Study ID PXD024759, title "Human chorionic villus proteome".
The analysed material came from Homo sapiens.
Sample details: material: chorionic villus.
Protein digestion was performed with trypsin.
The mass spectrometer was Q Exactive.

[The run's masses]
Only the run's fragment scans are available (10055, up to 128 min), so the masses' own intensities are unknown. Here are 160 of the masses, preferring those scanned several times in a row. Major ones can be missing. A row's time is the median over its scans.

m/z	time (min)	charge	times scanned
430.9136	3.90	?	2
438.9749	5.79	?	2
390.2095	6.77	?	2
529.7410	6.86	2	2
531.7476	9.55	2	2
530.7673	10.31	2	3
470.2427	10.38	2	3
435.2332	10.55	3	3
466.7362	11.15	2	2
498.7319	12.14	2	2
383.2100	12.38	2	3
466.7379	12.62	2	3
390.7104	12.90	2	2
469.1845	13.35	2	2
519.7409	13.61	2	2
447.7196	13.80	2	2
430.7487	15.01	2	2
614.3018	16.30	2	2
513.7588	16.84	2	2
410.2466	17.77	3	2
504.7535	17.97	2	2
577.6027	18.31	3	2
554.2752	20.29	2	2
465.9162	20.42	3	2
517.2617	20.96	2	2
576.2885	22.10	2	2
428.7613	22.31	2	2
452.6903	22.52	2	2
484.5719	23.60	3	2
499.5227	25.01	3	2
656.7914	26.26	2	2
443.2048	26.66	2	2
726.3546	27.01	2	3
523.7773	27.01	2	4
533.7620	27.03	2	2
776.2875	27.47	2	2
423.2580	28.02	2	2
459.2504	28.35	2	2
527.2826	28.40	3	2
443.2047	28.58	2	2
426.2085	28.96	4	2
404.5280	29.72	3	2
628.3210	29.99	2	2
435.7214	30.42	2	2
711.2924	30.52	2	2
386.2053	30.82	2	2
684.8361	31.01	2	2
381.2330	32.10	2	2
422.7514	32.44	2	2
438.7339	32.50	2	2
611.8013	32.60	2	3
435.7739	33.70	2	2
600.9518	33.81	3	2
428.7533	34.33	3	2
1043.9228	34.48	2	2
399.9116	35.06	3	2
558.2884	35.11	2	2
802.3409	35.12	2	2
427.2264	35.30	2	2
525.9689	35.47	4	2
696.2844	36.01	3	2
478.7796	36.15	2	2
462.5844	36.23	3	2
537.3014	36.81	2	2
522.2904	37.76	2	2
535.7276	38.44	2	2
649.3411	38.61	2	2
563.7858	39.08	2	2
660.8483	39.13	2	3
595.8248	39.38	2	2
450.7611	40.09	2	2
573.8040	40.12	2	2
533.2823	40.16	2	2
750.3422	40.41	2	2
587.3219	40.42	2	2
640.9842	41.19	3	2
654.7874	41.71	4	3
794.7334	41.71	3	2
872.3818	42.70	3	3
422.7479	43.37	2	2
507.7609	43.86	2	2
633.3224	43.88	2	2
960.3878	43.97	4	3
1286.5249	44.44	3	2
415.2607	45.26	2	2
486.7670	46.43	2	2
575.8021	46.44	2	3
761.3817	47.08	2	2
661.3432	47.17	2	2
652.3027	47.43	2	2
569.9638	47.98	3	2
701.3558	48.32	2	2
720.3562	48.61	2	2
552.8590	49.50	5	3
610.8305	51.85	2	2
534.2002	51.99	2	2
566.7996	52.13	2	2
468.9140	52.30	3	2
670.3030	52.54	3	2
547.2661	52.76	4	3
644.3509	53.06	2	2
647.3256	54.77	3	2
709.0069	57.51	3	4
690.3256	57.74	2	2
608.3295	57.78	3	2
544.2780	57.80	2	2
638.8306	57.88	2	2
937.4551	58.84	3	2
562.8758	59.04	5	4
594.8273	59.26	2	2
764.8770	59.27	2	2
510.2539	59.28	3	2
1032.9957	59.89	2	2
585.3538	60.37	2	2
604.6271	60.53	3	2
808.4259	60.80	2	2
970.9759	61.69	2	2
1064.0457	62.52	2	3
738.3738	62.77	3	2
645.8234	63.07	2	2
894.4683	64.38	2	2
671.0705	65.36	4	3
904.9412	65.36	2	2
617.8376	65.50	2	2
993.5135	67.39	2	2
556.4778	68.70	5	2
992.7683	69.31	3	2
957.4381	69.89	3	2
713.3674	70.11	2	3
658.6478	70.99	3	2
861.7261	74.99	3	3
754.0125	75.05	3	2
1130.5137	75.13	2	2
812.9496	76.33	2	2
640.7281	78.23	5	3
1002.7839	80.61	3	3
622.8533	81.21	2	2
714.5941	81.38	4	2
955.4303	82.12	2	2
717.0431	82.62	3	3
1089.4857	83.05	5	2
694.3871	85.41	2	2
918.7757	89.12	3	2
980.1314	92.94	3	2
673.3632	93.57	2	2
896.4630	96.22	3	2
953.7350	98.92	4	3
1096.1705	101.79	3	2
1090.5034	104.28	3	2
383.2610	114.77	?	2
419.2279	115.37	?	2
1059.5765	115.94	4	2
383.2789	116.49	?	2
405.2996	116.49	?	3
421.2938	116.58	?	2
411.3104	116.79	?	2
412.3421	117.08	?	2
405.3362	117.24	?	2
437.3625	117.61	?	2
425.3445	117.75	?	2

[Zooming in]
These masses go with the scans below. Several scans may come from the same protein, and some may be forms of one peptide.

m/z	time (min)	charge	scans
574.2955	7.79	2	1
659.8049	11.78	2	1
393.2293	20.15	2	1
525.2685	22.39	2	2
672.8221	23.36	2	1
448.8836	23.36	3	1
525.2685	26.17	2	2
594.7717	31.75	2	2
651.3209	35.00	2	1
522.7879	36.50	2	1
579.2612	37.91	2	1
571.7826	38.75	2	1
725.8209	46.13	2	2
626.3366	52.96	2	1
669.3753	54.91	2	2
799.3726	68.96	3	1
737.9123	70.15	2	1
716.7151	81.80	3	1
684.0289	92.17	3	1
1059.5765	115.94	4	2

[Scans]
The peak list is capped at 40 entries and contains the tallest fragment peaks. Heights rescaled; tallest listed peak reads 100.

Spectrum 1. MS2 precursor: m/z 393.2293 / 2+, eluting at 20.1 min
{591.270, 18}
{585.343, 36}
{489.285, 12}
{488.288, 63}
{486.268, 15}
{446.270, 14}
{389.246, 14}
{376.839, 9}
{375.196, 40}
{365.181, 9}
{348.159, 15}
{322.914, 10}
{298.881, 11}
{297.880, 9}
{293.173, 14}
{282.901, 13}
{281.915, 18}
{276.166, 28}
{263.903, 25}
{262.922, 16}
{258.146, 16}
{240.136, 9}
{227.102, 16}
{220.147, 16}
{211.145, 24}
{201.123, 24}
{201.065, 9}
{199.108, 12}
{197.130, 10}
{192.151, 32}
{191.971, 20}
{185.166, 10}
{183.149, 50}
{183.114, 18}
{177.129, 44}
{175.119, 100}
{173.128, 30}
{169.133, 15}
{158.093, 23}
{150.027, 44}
Fragment annotation: 175.119 is y1; 488.288 is y4; 375.196 is y3; 585.343 is y5; 173.128 is a2; 201.123 is b2; 158.093 is y1-NH3; 183.114 is b2-H2O; 293.173 is y5++
Suggested sequence: LSPLAER
Certainty: 95%
Other possibilities: -
Protein: Interleukin-27 subunit beta (EBI3, Q14213) (or a close relative)

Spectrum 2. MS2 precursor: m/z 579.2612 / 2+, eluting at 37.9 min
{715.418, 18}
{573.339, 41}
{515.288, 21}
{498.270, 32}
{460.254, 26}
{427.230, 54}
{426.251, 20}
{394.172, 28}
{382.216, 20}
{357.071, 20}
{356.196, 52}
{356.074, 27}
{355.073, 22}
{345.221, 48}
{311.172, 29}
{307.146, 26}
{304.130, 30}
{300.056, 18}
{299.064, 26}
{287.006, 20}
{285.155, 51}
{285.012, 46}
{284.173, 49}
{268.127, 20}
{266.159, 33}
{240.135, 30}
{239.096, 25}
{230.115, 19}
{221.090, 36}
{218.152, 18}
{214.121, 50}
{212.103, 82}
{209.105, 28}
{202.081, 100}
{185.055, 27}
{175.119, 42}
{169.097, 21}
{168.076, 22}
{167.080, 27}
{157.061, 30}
Fragment annotation: 221.090 is b2; 394.172 is y3; 307.146 is y2
Suggested sequence: YGLDSDLSC[Carbamidomethyl]K
Certainty: 90%
Other possibilities: -
Protein: Pigment epithelium-derived factor (SERPINF1, P36955)

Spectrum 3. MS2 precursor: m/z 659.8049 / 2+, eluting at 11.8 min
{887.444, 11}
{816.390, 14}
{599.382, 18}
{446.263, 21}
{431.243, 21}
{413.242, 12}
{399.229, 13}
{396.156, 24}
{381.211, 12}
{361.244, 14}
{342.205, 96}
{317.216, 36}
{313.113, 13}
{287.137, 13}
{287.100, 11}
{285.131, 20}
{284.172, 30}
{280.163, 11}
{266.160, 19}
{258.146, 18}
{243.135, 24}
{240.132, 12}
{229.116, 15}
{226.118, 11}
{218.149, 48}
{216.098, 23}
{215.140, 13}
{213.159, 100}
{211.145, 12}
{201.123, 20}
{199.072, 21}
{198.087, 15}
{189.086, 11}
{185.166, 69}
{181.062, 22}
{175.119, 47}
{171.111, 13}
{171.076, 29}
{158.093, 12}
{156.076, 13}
Fragment annotation: 284.172 is y2; 199.072 is b2-H2O; 431.243 is y3; 266.160 is y2-H2O; 816.390 is y7; 313.113 is b3-H2O; 189.086 is a2; 887.444 is y8
Suggested sequence: ESNTAGNDVFHK
Certainty: 90%
Other possibilities: -
Protein: Chloride intracellular channel protein 3 (CLIC3, O95833)

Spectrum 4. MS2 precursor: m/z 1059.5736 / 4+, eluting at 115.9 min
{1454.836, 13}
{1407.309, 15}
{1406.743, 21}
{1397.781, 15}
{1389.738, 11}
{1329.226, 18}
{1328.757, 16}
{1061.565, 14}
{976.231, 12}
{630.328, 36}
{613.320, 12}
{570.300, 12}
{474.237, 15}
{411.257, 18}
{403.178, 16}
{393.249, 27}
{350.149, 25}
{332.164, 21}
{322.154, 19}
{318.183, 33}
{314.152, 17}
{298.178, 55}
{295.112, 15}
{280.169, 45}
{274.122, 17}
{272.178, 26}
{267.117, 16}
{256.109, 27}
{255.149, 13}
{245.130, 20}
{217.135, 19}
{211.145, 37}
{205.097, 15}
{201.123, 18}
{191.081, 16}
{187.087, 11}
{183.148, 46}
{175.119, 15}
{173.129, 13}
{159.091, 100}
Fragment annotation: 159.091 is Imm-W; 298.178 is internal PLS; 630.328 is y5; 318.183 is internal IGF; 256.109 is b2-H2O; 332.164 is internal SLM; 1406.743 is b23++; 411.257 is internal PLSL; 274.122 is b2; 314.152 is internal SLM-H2O; 403.178 is b3-H2O; 1397.781 is b23-H2O++; 175.119 is y1; 1061.565 is y17-NH3++; 613.320 is b5-H2O
Suggested sequence: WSFPLSLMYWIGFLLEIVSFLLRPIYTYRPPFNR
Certainty: 60%
Other possibilities: -
Protein: 3 beta-hydroxysteroid dehydrogenase/Delta 5-->4-isomerase type 1 (HSD3B1, P14060), if the peptide is right

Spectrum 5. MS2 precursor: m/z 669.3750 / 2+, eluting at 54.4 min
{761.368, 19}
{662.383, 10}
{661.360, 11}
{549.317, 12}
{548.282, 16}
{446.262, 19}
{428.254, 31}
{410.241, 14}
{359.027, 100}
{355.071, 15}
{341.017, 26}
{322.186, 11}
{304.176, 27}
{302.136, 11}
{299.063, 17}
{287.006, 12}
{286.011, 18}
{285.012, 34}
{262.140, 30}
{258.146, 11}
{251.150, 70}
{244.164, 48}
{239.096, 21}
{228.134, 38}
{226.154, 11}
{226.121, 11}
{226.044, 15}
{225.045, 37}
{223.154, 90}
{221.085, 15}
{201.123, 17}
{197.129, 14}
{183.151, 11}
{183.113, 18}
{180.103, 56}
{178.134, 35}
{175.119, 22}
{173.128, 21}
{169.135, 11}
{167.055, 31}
Fragment annotation: 223.154 is a2; 251.150 is b2; 228.134 is internal GLG; 428.254 is y4-H2O; 262.140 is y2; 304.176 is b3-H2O; 446.262 is y4; 549.317 is b6; 322.186 is b3; 302.136 is internal TEA
Suggested sequence: HLAGLGLTEAIDK
Certainty: 90%
Other possibilities: -
Protein: Serpin H1 (SERPINH1, P50454)

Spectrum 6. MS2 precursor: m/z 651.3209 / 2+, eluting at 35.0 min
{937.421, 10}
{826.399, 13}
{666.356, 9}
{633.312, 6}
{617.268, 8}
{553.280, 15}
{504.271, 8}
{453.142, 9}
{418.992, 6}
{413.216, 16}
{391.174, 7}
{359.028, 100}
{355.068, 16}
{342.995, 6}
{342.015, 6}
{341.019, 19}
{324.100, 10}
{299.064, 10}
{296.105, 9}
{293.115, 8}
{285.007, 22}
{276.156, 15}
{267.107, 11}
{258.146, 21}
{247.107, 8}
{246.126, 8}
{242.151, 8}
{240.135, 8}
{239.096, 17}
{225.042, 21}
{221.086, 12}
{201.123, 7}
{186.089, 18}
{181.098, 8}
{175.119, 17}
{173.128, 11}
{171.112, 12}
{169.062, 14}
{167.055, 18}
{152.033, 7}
Fragment annotation: 258.146 is y2-H2O; 413.216 is y3; 276.156 is y2; 171.112 is b2; 666.356 is y6-CH4SO; 617.268 is y5
Suggested sequence: LGLQC[Carbamidomethyl]IGM[Oxidation]HEK
Certainty: 90%
Other possibilities: -
Protein: Aromatase (CYP19A1, P11511)

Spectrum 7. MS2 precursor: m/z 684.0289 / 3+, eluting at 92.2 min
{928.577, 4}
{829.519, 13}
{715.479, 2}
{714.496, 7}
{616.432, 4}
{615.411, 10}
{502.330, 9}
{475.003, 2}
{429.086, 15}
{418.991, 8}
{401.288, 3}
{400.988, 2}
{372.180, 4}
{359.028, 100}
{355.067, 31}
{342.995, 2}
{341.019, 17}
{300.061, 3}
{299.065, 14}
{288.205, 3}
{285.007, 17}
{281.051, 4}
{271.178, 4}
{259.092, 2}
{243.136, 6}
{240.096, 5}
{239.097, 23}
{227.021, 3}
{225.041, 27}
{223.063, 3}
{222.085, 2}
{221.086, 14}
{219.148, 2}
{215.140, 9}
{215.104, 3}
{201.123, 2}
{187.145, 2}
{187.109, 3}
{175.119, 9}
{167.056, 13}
Fragment annotation: 829.519 is y7; 615.411 is y5; 175.119 is y1; 502.330 is y4; 215.140 is a2; 714.496 is y6; 243.136 is b2; 928.577 is y8; 372.180 is b3; 271.178 is y2-NH3; 401.288 is y3; 288.205 is y2
Suggested sequence: LEEVTNESGYVDVLTLLR
Certainty: 99%
Other possibilities: -
Protein: Aromatase (CYP19A1, P11511)

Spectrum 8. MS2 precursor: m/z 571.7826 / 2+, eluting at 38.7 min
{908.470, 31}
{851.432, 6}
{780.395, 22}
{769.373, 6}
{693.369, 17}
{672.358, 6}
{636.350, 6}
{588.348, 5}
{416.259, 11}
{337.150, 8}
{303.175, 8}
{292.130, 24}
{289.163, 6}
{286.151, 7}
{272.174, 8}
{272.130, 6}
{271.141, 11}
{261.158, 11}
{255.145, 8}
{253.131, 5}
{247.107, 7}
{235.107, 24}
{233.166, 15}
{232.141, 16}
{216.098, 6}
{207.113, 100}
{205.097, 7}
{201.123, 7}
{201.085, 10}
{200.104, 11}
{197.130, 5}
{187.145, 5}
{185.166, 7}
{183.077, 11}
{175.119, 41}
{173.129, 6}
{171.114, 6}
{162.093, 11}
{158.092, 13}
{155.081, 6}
Fragment annotation: 207.113 is a2; 175.119 is y1; 908.470 is y10; 292.130 is b3; 235.107 is b2; 780.395 is y8; 693.369 is y7; 232.141 is y2; 158.092 is y1-NH3; 416.259 is y4; 303.175 is y3; 286.151 is y3-NH3; 205.097 is internal FG; 636.350 is y6; 851.432 is y9; 216.098 is internal GAS
Suggested sequence: SFGASGGYIAGR
Certainty: 99%
Other possibilities: -
Protein: Serine palmitoyltransferase 3 (SPTLC3, Q9NUV7)

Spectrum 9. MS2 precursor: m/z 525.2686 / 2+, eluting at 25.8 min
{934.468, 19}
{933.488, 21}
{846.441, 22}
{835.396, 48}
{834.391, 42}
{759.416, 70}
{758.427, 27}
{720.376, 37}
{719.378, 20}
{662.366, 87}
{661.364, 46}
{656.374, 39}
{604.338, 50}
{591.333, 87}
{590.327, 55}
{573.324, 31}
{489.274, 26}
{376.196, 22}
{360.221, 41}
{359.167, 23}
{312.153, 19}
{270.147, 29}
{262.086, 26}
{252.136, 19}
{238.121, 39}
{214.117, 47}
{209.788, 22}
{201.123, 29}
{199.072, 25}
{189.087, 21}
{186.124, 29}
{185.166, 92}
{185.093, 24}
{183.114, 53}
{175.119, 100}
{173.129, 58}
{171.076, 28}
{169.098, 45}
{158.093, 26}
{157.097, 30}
Fragment annotation: 360.221 is y3; 656.374 is y6-CH4SO; 720.376 is y6; 573.324 is y5; 199.072 is b2-H2O; 189.087 is a2; 312.153 is b3-H2O
Suggested sequence: ESIM[Oxidation]NVNVK
Certainty: 90%
Other possibilities: -
Protein: 3 beta-hydroxysteroid dehydrogenase/Delta 5-->4-isomerase type 1 (HSD3B1, P14060) (or a close relative)

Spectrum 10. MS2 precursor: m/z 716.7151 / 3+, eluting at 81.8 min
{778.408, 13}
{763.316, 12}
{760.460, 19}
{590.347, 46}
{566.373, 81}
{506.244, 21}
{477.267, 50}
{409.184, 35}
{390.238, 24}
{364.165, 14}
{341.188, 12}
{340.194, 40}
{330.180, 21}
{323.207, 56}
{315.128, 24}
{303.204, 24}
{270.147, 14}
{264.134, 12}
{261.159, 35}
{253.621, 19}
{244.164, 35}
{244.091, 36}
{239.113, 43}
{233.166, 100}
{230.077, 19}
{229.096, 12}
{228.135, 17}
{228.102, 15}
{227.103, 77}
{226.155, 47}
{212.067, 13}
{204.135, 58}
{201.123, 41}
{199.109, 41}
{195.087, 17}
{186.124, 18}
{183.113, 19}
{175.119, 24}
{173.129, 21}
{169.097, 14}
Fragment annotation: 233.166 is a2; 204.135 is y2; 477.267 is y5; 590.347 is y6; 261.159 is b2; 303.204 is y3; 390.238 is y4; 330.180 is b3-H2O; 760.460 is y8; 186.124 is y2-H2O
Suggested sequence: FLSASINEALNNNGILSSVGK
Certainty: 90%
Other possibilities: -
Protein: 3 beta-hydroxysteroid dehydrogenase/Delta 5-->4-isomerase type 1 (HSD3B1, P14060) (or a close relative)

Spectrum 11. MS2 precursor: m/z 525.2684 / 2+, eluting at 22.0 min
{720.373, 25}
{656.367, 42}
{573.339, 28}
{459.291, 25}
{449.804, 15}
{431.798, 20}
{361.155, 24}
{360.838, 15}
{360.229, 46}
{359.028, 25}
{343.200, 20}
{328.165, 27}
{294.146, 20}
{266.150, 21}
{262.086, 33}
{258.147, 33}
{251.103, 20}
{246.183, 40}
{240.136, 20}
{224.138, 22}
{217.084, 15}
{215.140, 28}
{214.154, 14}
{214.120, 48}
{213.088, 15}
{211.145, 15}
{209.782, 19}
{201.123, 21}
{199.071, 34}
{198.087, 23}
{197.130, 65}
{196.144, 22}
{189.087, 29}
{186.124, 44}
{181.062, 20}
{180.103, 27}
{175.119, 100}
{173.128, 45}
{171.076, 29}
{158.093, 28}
Fragment annotation: 360.229 is y3; 246.183 is y2; 199.071 is b2-H2O; 189.087 is a2; 573.339 is y5; 328.165 is internal NVN; 720.373 is y6; 459.291 is y4; 361.155 is internal M[Oxidation]NV; 343.200 is y3-NH3; 217.084 is b2
Suggested sequence: ESIM[Oxidation]NVNVK
Certainty: 99%
Other possibilities: -
Protein: 3 beta-hydroxysteroid dehydrogenase/Delta 5-->4-isomerase type 1 (HSD3B1, P14060) (or a close relative)

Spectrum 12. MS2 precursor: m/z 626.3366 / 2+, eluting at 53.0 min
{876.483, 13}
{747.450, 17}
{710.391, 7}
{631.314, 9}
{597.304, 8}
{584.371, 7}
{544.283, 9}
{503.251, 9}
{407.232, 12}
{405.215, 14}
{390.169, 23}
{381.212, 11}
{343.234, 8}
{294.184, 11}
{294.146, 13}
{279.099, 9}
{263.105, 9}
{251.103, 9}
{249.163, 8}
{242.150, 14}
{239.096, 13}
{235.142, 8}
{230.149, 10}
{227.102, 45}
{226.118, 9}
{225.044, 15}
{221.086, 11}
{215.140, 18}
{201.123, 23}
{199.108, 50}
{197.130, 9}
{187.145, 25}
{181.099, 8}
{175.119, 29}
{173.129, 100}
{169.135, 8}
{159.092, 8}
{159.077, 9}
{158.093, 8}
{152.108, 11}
Fragment annotation: 187.145 is a2; 215.140 is b2; 294.146 is y2; 876.483 is y7-CH4SO; 407.232 is y3; 294.184 is b3-H2O; 230.149 is y2-CH4SO; 197.130 is b2-H2O; 343.234 is y3-CH4SO
Suggested sequence: LTPEYLQLM[Oxidation]K
Certainty: 90%
Other possibilities: -
Protein: Erlin-2 (ERLIN2, O94905)

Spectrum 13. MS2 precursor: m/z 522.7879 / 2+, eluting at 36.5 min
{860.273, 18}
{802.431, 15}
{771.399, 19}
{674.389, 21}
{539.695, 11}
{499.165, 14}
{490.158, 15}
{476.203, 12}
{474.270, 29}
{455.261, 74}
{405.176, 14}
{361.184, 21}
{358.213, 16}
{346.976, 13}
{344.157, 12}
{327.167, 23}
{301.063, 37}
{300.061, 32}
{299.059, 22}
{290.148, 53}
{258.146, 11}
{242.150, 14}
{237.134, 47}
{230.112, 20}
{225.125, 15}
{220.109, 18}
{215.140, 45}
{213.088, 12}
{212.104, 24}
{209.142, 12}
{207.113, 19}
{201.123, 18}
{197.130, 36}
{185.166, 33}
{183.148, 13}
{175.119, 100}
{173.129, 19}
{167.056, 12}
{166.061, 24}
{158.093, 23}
Fragment annotation: 175.119 is y1; 215.140 is a2; 474.270 is y4; 158.093 is y1-NH3; 361.184 is y3; 674.389 is y6; 225.125 is b2-H2O; 802.431 is y7; 344.157 is y3-NH3
Suggested sequence: EIQTVIGER
Certainty: 99%
Other possibilities: -
Protein: Aromatase (CYP19A1, P11511)

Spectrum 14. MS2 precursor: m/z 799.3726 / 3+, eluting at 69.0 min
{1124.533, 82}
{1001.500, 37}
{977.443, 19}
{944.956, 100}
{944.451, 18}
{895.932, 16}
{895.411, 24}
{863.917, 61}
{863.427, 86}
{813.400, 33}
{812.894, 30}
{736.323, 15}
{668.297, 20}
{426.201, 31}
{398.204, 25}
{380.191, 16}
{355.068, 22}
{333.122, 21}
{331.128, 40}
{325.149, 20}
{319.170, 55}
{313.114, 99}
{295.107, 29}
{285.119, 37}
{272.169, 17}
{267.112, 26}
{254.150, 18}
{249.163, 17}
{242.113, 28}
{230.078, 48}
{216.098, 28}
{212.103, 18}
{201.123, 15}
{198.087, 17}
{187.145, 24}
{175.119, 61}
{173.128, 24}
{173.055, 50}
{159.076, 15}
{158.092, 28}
Fragment annotation: 313.114 is b4-H2O; 1124.533 is y10-CH4SO; 175.119 is y1; 319.170 is y3; 173.055 is b2; 230.078 is b3; 331.128 is b4; 426.201 is b5-H2O; 158.092 is y1-NH3; 216.098 is y4-NH3++; 895.411 is y15++; 333.122 is internal TC[Carbamidomethyl]A; 668.297 is y6; 944.451 is y8
Suggested sequence: N[Deamidated]GGTLYTC[Carbamidomethyl]ALRPM[Oxidation]YIYGEGSR
Certainty: 90%
Other possibilities: -
Protein: 3 beta-hydroxysteroid dehydrogenase/Delta 5-->4-isomerase type 1 (HSD3B1, P14060)

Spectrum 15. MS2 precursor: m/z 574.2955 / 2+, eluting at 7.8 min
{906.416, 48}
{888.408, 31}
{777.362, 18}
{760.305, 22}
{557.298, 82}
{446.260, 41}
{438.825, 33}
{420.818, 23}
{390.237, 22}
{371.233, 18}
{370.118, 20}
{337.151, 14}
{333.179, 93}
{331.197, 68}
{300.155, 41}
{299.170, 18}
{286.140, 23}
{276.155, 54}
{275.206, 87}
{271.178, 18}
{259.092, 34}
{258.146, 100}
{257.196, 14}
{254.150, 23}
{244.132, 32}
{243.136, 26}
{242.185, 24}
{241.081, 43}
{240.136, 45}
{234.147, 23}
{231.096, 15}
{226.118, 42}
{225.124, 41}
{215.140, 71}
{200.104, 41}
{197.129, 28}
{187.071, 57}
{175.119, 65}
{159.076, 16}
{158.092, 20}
Fragment annotation: 275.206 is y2; 906.416 is y7; 888.408 is y7-H2O; 242.185 is b2; 390.237 is y3; 777.362 is y6; 371.233 is b3; 257.196 is y2-H2O
Suggested sequence: LKEEEEDKK
Certainty: 98%
Other possibilities: -
Protein: Calreticulin (CALR, P27797)

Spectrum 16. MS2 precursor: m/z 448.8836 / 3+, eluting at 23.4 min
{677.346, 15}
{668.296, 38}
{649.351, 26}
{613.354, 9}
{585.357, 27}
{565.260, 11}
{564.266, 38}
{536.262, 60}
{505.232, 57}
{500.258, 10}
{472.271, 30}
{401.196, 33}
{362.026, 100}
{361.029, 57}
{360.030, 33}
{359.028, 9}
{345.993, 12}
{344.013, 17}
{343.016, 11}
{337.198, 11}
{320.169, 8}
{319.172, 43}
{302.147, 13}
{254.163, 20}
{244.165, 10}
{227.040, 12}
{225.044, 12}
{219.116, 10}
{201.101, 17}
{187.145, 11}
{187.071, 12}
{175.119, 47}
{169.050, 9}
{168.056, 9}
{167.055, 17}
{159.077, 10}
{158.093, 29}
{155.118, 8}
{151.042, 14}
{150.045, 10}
Relative to scan 14, this peptide measures about 1051.47 Da lighter. The peaks in common include scan 14's y1, y3 and y6.
Fragment annotation: 536.262 is a4; 505.232 is y5; 175.119 is y1; 319.172 is y3; 564.266 is b4; 668.296 is y6; 401.196 is b3; 158.093 is y1-NH3; 649.351 is a5; 254.163 is b2; 201.101 is b3++; 677.346 is b5; 302.147 is y3-NH3; 337.198 is b3-CH4SO; 500.258 is b4-CH4SO
Suggested sequence: RPM[Oxidation]YIYGEGSR
Certainty: 99%
Other possibilities: -
Protein: 3 beta-hydroxysteroid dehydrogenase/Delta 5-->4-isomerase type 1 (HSD3B1, P14060)

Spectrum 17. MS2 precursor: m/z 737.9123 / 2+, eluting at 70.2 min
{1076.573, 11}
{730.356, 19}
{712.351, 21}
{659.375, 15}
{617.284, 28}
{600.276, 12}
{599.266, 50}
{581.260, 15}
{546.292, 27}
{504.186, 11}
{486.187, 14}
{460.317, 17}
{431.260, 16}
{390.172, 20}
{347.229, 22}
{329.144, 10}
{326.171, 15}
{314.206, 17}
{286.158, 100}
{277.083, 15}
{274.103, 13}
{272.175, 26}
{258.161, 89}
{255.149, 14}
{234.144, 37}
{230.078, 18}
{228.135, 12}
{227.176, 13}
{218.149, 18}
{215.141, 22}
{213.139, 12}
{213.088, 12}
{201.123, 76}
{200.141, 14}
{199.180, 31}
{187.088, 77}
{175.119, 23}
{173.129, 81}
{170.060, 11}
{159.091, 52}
Fragment annotation: 286.158 is b2; 258.161 is a2; 159.091 is Imm-W; 234.144 is y2; 347.229 is y3; 314.206 is internal IIS; 460.317 is y4; 274.103 is internal SGE; 1076.573 is y10
Suggested sequence: VWISGEETLIISK
Certainty: 90%
Other possibilities: -
Protein: Aromatase (CYP19A1, P11511)

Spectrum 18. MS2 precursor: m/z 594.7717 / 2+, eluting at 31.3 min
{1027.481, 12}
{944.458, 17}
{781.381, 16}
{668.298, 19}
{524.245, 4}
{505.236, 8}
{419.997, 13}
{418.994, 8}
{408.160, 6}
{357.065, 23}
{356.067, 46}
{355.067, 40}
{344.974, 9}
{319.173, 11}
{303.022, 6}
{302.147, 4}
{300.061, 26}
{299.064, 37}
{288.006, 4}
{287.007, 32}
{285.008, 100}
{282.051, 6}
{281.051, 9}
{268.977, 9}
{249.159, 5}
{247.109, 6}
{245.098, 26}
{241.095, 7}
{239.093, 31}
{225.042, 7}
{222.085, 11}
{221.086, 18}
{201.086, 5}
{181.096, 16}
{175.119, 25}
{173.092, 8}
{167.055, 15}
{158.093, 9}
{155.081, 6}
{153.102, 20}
Relative to scan 16, the neutral mass is about 156.10 Da lighter. Recurring here: scan 16's y1, y3, y5 and y6. Moved by the same mass: scan 16's b3 to 245.098 (b2 here), b4 to 408.160 (b3 here).
Fragment annotation: 245.098 is b2; 175.119 is y1; 668.298 is y6; 944.458 is y8; 181.096 is b2-CH4SO; 781.381 is y7; 1027.481 is y9-CH4SO; 319.173 is y3; 158.093 is y1-NH3; 505.236 is y5; 408.160 is b3; 302.147 is y3-NH3
Suggested sequence: PM[Oxidation]YIYGEGSR
Certainty: 98%
Other possibilities: -
Protein: 3 beta-hydroxysteroid dehydrogenase/Delta 5-->4-isomerase type 1 (HSD3B1, P14060)

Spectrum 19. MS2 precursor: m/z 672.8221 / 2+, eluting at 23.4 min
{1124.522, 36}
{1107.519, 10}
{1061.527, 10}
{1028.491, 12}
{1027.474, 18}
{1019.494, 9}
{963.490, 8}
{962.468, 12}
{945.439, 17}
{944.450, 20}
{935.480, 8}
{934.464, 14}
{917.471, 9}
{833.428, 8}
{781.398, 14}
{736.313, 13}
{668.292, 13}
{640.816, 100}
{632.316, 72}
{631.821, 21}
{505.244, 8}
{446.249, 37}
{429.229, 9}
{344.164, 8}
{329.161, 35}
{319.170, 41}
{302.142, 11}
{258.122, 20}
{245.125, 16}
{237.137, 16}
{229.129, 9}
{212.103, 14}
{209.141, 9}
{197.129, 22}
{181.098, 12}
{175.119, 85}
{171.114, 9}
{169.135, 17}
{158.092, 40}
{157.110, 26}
Same neutral mass as scan 16, at another charge and at about the same time. Recurring here: scan 16's y1, y3, y5 and y6.
Fragment annotation: 175.119 is y1; 319.170 is y3; 158.092 is y1-NH3; 157.110 is y1-H2O; 944.450 is y8; 237.137 is b2-NH3; 245.125 is y2-NH3; 781.398 is y7; 668.292 is y6; 962.468 is b8-CH4SO; 302.142 is y3-NH3; 1019.494 is b9-CH4SO; 833.428 is b7-CH4SO; 505.244 is y5
Suggested sequence: RPM[Oxidation]YIYGEGSR
Certainty: 99%
Other possibilities: -
Protein: 3 beta-hydroxysteroid dehydrogenase/Delta 5-->4-isomerase type 1 (HSD3B1, P14060)

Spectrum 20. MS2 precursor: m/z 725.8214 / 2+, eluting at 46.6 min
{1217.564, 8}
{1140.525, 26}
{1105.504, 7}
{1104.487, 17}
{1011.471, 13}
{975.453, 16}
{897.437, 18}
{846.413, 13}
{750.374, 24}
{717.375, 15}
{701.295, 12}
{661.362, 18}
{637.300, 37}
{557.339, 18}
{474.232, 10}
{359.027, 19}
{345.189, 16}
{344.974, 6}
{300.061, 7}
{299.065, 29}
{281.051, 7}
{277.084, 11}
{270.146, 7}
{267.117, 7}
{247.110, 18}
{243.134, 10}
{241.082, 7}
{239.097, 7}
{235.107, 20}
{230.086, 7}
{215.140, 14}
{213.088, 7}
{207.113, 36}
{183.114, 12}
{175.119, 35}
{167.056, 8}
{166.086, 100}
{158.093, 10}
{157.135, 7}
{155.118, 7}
Fragment annotation: 175.119 is y1; 1140.525 is y9-CH4SO; 750.374 is y6-CH4SO; 247.110 is b2; 345.189 is y3-CH4SO; 183.114 is b2-CH4SO; 701.295 is y5; 158.093 is y1-NH3; 474.232 is y4-CH4SO
Suggested sequence: VM[Oxidation]ENFIYESM[Oxidation]R
Certainty: 90%
Other possibilities: -
Protein: Aromatase (CYP19A1, P11511)

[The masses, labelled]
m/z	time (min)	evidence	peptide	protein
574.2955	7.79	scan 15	LKEEEEDKK	CALR
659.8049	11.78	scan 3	ESNTAGNDVFHK	CLIC3
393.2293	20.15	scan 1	LSPLAER	EBI3 (or a close relative)
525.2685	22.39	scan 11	ESIM[Oxidation]NVNVK	HSD3B1 (or a close relative)
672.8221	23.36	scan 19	RPM[Oxidation]YIYGEGSR	HSD3B1
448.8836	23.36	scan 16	RPM[Oxidation]YIYGEGSR	HSD3B1
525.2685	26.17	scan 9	ESIM[Oxidation]NVNVK	HSD3B1 (or a close relative)
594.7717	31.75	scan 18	PM[Oxidation]YIYGEGSR	HSD3B1
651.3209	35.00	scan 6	LGLQC[Carbamidomethyl]IGM[Oxidation]HEK	CYP19A1
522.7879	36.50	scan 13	EIQTVIGER	CYP19A1
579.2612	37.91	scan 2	YGLDSDLSC[Carbamidomethyl]K	SERPINF1
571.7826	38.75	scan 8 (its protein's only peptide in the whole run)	SFGASGGYIAGR	SPTLC3 (rests on one peptide)
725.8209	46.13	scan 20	VM[Oxidation]ENFIYESM[Oxidation]R	CYP19A1
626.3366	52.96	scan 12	LTPEYLQLM[Oxidation]K	ERLIN2
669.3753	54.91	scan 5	HLAGLGLTEAIDK	SERPINH1
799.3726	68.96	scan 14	N[Deamidated]GGTLYTC[Carbamidomethyl]ALRPM[Oxidation]YIYGEGSR	HSD3B1
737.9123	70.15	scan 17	VWISGEETLIISK	CYP19A1
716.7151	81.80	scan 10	FLSASINEALNNNGILSSVGK	HSD3B1 (or a close relative)
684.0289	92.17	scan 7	LEEVTNESGYVDVLTLLR	CYP19A1
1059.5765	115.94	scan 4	WSFPLSLMYWIGFLLEIVSFLLRPIYTYRPPFNR (uncertain)	HSD3B1, if the peptide is right

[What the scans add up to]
- Scans 6, 7, 13, 17 and 20: 5 peptides of Aromatase (CYP19A1, P11511). These scans cover residues 87-99, 120-130, 175-192, 335-343 and 355-365 of its 503 residues.
- Scans 9, 10, 11, 14, 16, 18 and 19: 5 peptides of 3 beta-hydroxysteroid dehydrogenase/Delta 5-->4-isomerase type 1 (HSD3B1, P14060). These scans cover residues 95-103 and 176-217 of its 373 residues. 2 of the peptides could also come from a close relative. Scan 4 may belong here too.